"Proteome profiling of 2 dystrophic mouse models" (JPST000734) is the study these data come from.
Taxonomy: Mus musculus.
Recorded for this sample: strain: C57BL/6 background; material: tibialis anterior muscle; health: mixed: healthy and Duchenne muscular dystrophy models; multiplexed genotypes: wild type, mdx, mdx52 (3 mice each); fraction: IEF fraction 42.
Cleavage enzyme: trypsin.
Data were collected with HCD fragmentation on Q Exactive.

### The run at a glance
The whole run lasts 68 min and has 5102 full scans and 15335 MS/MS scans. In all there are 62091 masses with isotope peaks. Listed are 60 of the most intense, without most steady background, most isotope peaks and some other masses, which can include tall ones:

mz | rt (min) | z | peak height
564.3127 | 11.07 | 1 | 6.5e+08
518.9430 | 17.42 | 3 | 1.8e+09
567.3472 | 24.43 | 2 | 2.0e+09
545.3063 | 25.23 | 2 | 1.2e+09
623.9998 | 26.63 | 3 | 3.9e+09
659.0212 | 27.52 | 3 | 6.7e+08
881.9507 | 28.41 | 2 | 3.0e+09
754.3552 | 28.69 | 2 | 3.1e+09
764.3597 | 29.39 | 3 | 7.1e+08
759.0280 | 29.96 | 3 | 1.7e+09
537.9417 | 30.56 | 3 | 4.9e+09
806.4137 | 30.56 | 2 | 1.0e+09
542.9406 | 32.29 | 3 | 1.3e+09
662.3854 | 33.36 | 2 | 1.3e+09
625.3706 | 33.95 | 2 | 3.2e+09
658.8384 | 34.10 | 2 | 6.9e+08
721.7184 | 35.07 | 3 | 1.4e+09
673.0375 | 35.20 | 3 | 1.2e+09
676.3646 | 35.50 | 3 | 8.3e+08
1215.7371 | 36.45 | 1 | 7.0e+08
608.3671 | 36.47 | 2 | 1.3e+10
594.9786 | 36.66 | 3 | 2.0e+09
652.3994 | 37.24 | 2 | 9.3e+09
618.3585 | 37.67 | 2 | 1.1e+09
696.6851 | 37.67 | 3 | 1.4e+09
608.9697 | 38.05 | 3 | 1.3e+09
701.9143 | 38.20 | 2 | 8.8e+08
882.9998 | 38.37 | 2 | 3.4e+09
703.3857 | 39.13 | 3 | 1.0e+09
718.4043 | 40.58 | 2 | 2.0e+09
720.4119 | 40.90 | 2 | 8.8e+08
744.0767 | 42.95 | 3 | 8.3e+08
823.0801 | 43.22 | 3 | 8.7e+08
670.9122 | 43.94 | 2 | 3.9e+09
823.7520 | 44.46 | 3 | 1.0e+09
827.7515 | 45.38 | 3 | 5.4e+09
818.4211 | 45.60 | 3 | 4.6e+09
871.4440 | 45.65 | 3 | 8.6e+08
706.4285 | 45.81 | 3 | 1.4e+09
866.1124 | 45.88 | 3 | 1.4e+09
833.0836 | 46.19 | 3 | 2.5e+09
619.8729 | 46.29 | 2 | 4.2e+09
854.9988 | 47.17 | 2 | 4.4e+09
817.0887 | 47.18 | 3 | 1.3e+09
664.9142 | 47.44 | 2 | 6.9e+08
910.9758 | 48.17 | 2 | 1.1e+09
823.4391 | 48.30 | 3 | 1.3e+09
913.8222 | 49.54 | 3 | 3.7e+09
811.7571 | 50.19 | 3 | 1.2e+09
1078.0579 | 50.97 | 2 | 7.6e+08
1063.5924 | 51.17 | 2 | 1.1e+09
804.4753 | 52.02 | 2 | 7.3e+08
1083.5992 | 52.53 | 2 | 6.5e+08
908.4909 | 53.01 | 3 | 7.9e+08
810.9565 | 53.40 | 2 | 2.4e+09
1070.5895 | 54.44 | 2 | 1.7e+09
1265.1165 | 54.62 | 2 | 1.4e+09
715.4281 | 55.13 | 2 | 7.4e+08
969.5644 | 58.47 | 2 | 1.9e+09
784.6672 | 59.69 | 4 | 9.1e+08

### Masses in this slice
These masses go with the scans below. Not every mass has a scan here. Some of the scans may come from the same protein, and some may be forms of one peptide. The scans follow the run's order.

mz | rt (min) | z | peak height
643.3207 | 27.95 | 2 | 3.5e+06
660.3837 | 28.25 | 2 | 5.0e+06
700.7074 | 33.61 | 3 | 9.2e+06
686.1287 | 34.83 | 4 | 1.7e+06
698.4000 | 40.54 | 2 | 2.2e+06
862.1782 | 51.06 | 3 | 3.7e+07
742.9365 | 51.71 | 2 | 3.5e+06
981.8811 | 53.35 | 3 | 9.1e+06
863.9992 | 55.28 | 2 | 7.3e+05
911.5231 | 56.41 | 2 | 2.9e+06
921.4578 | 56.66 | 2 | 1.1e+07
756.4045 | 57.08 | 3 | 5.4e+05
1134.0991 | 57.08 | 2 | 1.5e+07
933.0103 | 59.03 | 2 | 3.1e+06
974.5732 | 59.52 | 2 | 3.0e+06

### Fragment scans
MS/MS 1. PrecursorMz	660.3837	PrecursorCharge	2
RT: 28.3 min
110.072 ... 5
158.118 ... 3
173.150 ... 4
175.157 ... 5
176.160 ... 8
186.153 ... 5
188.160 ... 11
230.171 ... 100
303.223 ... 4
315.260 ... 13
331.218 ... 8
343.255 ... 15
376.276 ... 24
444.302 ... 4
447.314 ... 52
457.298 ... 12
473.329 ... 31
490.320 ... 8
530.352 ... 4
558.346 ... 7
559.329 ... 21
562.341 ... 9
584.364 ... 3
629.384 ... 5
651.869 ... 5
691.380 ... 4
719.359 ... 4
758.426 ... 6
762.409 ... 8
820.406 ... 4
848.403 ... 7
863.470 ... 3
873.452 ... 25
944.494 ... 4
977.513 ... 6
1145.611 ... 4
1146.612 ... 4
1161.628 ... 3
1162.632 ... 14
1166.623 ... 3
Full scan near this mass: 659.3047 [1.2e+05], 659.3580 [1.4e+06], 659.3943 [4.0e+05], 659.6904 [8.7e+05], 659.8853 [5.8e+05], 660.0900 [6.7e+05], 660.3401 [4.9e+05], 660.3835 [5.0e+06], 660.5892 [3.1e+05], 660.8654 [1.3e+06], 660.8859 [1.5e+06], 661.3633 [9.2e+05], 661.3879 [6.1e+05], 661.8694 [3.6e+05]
Candidate: (+229.16)-LNTAEDAK(+229.16)
Confidence: very high, 99%
Fragment assignments:
y1: 376.276
y2: 447.314
y3: 562.341
y4: 691.380
y6: 863.470
y7: 977.513
b1: 343.255
b2: 457.298
b3: 558.346
b4: 629.384
b5: 758.426
b6: 873.452
b7: 944.494
a1: 315.260
a3: 530.352
parent-NH3(2+): 651.869
whole tag: 230.171

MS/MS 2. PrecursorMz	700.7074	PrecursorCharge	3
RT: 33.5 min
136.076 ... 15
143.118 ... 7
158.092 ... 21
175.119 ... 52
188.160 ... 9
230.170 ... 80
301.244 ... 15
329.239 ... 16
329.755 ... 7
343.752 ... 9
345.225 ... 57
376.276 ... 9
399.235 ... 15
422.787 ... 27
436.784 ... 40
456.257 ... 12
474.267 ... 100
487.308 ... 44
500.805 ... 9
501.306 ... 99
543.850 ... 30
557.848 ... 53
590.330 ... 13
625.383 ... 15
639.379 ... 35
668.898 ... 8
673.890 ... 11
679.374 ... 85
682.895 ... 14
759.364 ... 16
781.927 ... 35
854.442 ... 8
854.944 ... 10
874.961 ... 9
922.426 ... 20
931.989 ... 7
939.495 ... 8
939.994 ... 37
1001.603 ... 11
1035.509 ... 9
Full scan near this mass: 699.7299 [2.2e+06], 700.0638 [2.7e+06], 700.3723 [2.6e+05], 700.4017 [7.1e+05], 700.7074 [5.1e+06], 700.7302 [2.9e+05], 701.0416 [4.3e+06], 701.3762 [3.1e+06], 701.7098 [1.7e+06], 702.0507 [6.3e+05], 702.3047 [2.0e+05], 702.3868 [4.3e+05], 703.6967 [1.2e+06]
Candidate: (+229.16)-VK(+229.16)GEEIYSM(+15.99)DEGIR
Confidence: very high, 99%
Fragment assignments:
y1: 175.119
y3: 345.225
y4: 474.267
b1: 329.239
b2(2+): 343.752
b4(2+): 436.784
b5: 1001.603
b5(2+): 501.306
b6(2+): 557.848
b7(2+): 639.379
b8(2+): 682.895
y1-NH3: 158.092
y4-H2O: 456.257
y7-CH4SO: 759.364
y8-CH4SO: 922.426
y9-CH4SO: 1035.509
b8-H2O(2+): 673.890
a1: 301.244
parent-CH4SO(3+): 679.374
imm Y: 136.076
whole tag: 230.170

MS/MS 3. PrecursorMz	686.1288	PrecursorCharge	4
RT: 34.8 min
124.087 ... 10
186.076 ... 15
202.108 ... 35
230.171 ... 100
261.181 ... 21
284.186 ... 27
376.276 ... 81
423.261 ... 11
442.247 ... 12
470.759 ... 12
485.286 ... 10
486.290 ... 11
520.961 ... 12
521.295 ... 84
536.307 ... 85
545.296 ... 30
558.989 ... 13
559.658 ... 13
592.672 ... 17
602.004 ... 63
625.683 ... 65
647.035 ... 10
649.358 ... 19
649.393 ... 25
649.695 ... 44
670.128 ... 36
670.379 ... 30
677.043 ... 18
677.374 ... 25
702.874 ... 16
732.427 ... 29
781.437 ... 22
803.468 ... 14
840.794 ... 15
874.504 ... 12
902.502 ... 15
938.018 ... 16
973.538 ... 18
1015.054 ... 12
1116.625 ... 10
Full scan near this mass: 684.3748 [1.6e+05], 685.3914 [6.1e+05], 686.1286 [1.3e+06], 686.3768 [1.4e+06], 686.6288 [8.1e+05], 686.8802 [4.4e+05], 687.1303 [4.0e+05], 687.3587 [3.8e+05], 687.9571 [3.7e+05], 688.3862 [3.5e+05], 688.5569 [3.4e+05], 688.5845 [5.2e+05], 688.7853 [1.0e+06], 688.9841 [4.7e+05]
Candidate: (+229.16)-EK(+229.16)EEDK(+229.16)DLEAAM(+15.99)LC(+57.02)K(+229.16)
Confidence: very high, 99%
Fragment assignments:
y1: 376.276
y2: 536.307
y3: 649.393
b3(2+): 423.261
b5(2+): 545.296
b7(2+): 781.437
b7(3+): 521.295
b8(3+): 558.989
b9(2+): 902.502
b9(3+): 602.004
b10(2+): 938.018
b10(3+): 625.683
b11(2+): 973.538
b11(3+): 649.358
y4-CH4SO: 732.427
y5-CH4SO: 803.468
y6-CH4SO: 874.504
y8-CH4SO: 1116.625
parent-CH4SO(4+): 670.128
whole tag: 230.171
parent-CH4SO(4+) 13C: 670.379

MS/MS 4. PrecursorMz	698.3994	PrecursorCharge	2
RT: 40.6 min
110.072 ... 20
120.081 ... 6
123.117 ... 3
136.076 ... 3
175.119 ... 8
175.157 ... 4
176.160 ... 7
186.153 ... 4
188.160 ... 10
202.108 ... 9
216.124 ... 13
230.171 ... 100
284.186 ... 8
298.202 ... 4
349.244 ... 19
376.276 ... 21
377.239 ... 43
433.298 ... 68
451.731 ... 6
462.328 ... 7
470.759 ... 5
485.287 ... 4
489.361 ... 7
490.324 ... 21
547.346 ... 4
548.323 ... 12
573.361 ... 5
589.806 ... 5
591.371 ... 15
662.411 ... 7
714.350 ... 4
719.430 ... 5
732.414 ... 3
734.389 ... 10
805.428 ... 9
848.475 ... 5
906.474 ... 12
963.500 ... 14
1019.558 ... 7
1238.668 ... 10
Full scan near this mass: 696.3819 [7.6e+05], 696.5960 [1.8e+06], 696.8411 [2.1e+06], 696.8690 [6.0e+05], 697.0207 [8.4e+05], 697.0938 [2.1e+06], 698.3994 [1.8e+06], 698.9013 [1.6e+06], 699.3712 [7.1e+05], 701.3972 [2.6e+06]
Candidate: (+229.16)-FLTAGEDGK(+229.16)
Confidence: very high, 99%
Fragment assignments:
y1: 376.276
y2: 433.298
y3: 548.323
y5: 734.389
y6: 805.428
y7: 906.474
y8: 1019.558
b1: 377.239
b2: 490.324
b3: 591.371
b4: 662.411
b5: 719.430
b6: 848.475
b7: 963.500
b3-H2O: 573.361
a1: 349.244
a2: 462.328
imm F: 120.081
whole tag: 230.171

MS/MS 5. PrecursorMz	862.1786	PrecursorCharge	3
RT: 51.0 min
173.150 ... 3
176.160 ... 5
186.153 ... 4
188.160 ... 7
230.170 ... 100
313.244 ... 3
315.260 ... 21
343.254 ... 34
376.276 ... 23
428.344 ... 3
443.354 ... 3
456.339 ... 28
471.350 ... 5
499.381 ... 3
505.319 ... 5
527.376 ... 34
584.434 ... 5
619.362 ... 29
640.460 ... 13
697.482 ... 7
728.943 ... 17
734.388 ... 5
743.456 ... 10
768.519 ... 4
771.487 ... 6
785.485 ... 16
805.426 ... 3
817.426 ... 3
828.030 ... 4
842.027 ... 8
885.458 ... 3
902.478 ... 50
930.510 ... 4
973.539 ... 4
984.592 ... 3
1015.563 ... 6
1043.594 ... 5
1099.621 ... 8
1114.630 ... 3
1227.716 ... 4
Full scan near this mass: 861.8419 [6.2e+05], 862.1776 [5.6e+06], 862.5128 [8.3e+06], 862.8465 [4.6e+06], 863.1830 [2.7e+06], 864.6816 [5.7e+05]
Candidate: (+229.16)-ILAIGASEDK(+229.16)LIPADNEK(+229.16)
Confidence: very high, 99%
Fragment assignments:
y1: 376.276
y2: 505.319
y3: 619.362
y4: 734.388
y5: 805.426
y6: 902.478
y7: 1015.563
y9(2+): 743.456
b1: 343.254
b2: 456.339
b3: 527.376
b4: 640.460
b5: 697.482
b6: 768.519
b8: 984.592
b9: 1099.621
b10(2+): 728.943
b11(2+): 785.485
b12(2+): 842.027
y6-NH3: 885.458
a1: 315.260
a2: 428.344
a3: 499.381
int(K(+229.16)L-CO): 443.354
int(K(+229.16)L): 471.350
int(K(+229.16)LI): 584.434
whole tag: 230.170

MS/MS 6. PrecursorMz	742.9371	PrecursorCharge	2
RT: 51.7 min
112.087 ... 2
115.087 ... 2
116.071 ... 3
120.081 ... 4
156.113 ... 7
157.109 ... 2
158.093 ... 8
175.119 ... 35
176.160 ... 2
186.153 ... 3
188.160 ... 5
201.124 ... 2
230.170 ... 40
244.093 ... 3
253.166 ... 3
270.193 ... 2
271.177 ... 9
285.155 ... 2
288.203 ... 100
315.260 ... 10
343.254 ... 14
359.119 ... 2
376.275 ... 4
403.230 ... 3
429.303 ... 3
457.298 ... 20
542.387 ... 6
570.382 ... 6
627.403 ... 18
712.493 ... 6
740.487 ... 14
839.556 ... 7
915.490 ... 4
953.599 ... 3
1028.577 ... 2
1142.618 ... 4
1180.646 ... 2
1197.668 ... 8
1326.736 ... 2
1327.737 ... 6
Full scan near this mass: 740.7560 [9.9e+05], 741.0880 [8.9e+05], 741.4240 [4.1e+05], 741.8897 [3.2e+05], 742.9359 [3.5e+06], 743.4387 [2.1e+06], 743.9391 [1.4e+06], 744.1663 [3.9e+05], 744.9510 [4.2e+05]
Candidate: (+229.16)-LNLGLVNEDIR
Confidence: very high, 99%
Fragment assignments:
y1: 175.119
y2: 288.203
y3: 403.230
y8: 915.490
y9: 1028.577
y10: 1142.618
b1: 343.254
b2: 457.298
b3: 570.382
b4: 627.403
b5: 740.487
b6: 839.556
b7: 953.599
b9: 1197.668
y1-H2O: 157.109
y1-NH3: 158.093
y2-H2O: 270.193
y2-NH3: 271.177
b9-NH3: 1180.646
a1: 315.260
a2: 429.303
a3: 542.387
a5: 712.493
int(NE): 244.093
int(NLG): 285.155
int(NED): 359.119
imm R-NH3: 112.087
whole tag: 230.170

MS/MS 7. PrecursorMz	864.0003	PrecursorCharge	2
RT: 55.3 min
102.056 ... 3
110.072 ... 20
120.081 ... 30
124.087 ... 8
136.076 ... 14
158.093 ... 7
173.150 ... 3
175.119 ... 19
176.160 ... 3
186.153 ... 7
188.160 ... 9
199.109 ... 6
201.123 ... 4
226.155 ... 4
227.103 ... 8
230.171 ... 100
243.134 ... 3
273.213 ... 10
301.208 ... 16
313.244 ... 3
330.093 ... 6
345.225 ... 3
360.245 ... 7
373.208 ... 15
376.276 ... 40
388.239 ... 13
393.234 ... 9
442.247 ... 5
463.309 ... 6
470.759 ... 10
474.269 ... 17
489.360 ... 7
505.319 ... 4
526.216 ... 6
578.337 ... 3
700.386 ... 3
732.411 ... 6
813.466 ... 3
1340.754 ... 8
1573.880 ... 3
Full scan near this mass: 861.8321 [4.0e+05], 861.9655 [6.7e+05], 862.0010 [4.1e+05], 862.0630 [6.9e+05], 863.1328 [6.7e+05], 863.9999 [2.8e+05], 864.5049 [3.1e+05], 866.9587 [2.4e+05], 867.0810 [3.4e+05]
Candidate: (+229.16)-ASPQSLVILDELGR
Confidence: very high, 99%
Fragment assignments:
y1: 175.119
y3: 345.225
y4: 474.269
b1: 301.208
b2: 388.239
b5: 700.386
b6: 813.466
y1-NH3: 158.093
a1: 273.213
a2: 360.245
imm E: 102.056
whole tag: 230.171

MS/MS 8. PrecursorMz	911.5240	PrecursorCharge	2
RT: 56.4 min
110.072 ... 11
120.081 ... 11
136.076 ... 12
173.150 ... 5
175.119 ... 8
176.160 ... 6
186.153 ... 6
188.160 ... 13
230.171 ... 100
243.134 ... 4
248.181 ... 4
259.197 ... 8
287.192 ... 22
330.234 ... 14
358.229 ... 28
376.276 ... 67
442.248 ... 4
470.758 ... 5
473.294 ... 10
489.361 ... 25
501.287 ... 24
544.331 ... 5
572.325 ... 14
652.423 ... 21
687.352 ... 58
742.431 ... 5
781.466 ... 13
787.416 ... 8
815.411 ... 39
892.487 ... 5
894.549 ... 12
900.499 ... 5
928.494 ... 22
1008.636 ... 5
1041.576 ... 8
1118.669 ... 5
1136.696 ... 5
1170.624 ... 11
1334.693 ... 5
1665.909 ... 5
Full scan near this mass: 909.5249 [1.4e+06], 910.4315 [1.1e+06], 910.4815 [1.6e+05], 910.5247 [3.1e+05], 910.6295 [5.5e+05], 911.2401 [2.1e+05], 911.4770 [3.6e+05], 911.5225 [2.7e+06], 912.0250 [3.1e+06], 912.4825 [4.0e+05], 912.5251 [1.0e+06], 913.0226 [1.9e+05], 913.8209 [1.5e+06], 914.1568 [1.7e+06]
Candidate: (+229.16)-GAE(+14.02)ADQIIEYLK(+229.16)
Confidence: high, 90%
Fragment assignments:
y1: 376.276
y2: 489.361
y3: 652.423
y4: 781.466
y5: 894.549
b1: 287.192
b2: 358.229
b3: 501.287
b4: 572.325
b5: 687.352
b6: 815.411
b7: 928.494
b8: 1041.576
b9: 1170.624
y7-NH3: 1118.669
a1: 259.197
a2: 330.234
a3: 473.294
a4: 544.331
a6: 787.416
a7: 900.499
int(IE): 243.134
imm Y: 136.076
whole tag: 230.171

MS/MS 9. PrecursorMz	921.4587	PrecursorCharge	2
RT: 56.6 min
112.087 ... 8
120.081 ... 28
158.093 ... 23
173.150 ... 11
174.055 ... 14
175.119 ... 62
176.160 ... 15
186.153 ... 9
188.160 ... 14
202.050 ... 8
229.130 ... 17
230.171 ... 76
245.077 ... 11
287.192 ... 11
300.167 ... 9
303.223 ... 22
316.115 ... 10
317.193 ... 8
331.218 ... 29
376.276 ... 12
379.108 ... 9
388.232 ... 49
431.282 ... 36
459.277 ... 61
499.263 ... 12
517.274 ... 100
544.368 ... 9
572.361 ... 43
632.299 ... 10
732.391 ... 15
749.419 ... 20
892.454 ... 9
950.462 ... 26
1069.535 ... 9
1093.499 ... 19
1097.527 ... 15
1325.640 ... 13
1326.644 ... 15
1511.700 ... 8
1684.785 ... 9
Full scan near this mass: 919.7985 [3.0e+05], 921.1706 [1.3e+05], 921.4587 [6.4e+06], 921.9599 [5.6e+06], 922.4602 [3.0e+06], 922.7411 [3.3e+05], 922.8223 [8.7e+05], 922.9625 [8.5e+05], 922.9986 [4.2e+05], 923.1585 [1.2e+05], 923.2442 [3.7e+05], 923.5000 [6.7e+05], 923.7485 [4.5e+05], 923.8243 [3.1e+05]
Candidate: (+229.16)-TGALC(+57.02)W(+31.99)FLDEAAAR
Confidence: high, 90%
Fragment assignments:
y1: 175.119
y3: 317.193
y5: 517.274
y6: 632.299
y8: 892.454
y13: 1511.700
b1: 331.218
b3: 459.277
b4: 572.361
b5: 732.391
b6: 950.462
b7: 1097.527
b9: 1325.640
y1-NH3: 158.093
y2-NH3: 229.130
y3-NH3: 300.167
y5-H2O: 499.263
y9-NH3: 1093.499
a1: 303.223
a3: 431.282
a4: 544.368
a7: 1069.535
int(DE): 245.077
int(DEA): 316.115
int(C(+57.02)W(+31.99)): 379.108
imm R-NH3: 112.087
imm F: 120.081
whole tag: 230.171
b9 13C: 1326.644

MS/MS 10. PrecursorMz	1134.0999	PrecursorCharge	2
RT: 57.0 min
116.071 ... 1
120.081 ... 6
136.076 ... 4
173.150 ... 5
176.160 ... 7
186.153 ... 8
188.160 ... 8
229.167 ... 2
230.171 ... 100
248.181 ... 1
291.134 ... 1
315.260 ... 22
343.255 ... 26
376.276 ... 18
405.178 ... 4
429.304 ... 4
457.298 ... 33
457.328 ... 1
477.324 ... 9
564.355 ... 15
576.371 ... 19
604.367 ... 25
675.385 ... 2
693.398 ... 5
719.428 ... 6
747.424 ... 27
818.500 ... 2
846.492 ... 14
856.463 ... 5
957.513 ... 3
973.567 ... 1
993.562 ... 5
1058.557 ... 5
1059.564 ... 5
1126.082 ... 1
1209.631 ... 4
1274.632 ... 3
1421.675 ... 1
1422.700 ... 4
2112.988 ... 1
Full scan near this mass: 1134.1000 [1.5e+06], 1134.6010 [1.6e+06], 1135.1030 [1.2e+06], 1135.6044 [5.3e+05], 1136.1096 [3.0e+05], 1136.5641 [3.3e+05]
Candidate: (+229.16)-INFE(+14.02)VFTDTTYESTK(+229.16)
Confidence: high, 90%
Fragment assignments:
y1: 376.276
y2: 477.324
y3: 564.355
y4: 693.398
y5: 856.463
y6: 957.513
y7: 1058.557
y9: 1274.632
b1: 343.255
b2: 457.298
b3: 604.367
b4: 747.424
b5: 846.492
b6: 993.562
b8: 1209.631
y4-H2O: 675.385
a1: 315.260
a2: 429.304
a3: 576.371
a4: 719.428
a5: 818.500
int(FE(+14.02)): 291.134
int(NFE(+14.02)): 405.178
imm F: 120.081
imm Y: 136.076
whole tag: 230.171
y7 13C: 1059.564

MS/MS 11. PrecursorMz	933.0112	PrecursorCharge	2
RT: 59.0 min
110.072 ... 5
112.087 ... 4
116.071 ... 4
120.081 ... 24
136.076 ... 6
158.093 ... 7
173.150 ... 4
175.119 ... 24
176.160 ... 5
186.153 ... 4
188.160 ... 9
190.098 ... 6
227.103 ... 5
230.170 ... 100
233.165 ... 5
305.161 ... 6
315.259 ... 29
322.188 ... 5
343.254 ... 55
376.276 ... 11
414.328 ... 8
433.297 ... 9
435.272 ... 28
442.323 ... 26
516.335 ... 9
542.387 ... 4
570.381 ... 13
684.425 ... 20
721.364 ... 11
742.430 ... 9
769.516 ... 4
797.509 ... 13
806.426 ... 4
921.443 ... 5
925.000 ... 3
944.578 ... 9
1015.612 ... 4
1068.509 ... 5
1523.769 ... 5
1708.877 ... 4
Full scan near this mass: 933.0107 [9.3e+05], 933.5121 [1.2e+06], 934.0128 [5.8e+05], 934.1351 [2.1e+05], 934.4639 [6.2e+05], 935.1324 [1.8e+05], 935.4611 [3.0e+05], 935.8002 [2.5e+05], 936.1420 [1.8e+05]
Candidate: (+229.16)-LVQNLFAEGNDLFR
Confidence: very high, 99%
Fragment assignments:
y1: 175.119
y2: 322.188
y3: 435.272
y6: 721.364
y8: 921.443
y9: 1068.509
b1: 343.254
b2: 442.323
b3: 570.381
b4: 684.425
b5: 797.509
b6: 944.578
b7: 1015.612
y1-NH3: 158.093
y2-NH3: 305.161
a1: 315.259
a2: 414.328
a3: 542.387
a5: 769.516
imm R-NH3: 112.087
imm F: 120.081
whole tag: 230.170

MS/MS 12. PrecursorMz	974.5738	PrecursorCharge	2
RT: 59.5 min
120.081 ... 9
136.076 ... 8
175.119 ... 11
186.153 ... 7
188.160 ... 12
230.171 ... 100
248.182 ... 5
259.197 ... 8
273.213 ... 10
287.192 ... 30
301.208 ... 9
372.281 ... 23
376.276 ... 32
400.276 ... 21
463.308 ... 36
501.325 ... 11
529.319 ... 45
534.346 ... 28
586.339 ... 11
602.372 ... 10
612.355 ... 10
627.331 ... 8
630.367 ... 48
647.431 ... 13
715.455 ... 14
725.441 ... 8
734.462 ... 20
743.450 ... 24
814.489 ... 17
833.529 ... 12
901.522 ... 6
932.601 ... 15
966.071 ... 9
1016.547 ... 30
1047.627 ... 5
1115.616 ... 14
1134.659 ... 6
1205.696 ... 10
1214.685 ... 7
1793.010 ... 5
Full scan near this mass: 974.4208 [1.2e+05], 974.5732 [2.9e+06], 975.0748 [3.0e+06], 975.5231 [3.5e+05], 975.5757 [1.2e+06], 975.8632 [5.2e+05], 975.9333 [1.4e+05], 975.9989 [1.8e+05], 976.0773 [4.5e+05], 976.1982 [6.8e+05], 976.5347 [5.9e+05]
Candidate: (+229.16)-GLETIASDVVSLASK(+229.16)
Confidence: very high, 99%
Fragment assignments:
y1: 376.276
y2: 463.308
y3: 534.346
y4: 647.431
y5: 734.462
y6: 833.529
y7: 932.601
y8: 1047.627
y9: 1134.659
y10: 1205.696
b1: 287.192
b2: 400.276
b3: 529.319
b4: 630.367
b5: 743.450
b6: 814.489
b7: 901.522
b8: 1016.547
b9: 1115.616
b10: 1214.685
b4-H2O: 612.355
b5-H2O: 725.441
a1: 259.197
a2: 372.281
a3: 501.325
a4: 602.372
a5: 715.455
whole tag: 230.171

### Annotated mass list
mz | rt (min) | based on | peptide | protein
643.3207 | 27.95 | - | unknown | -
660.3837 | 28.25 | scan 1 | (+229.16)-LNTAEDAK(+229.16) | Rangap1
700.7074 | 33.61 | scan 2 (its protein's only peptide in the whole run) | (+229.16)-VK(+229.16)GEEIYSM(+15.99)DEGIR | Ipo9 (rests on one peptide)
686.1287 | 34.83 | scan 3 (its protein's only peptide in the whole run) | (+229.16)-EK(+229.16)EEDK(+229.16)DLEAAM(+15.99)LC(+57.02)K(+229.16) | Mical3 (rests on one peptide)
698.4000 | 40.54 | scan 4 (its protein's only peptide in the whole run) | (+229.16)-FLTAGEDGK(+229.16) | Tep1 (rests on one peptide)
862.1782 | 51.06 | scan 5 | (+229.16)-ILAIGASEDK(+229.16)LIPADNEK(+229.16) | Dlat
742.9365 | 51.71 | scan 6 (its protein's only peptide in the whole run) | (+229.16)-LNLGLVNEDIR | Smcr8 (rests on one peptide)
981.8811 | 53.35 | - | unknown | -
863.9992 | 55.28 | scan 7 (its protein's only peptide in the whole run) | (+229.16)-ASPQSLVILDELGR | Msh3 (rests on one peptide)
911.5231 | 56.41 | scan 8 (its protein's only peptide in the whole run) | (+229.16)-GAE(+14.02)ADQIIEYLK(+229.16) | Aimp1 (rests on one peptide)
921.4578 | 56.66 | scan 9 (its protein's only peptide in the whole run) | (+229.16)-TGALC(+57.02)W(+31.99)FLDEAAAR | Pgls (rests on one peptide)
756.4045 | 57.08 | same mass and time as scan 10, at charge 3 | (+229.16)-INFE(+14.02)VFTDTTYESTK(+229.16) | Mybpc2
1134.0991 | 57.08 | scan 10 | (+229.16)-INFE(+14.02)VFTDTTYESTK(+229.16) | Mybpc2
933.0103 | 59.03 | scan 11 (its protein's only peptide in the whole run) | (+229.16)-LVQNLFAEGNDLFR | Zc3h7b (rests on one peptide)
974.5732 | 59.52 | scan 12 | (+229.16)-GLETIASDVVSLASK(+229.16) | Dlat

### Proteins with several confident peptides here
- Scans 5 and 12: 2 peptides of Dihydrolipoyllysine-residue acetyltransferase component of pyruvate dehydrogenase complex, mitochondrial (Dlat, Q8BMF4). These scans cover residues 528-542 and 582-599 of its 642 residues.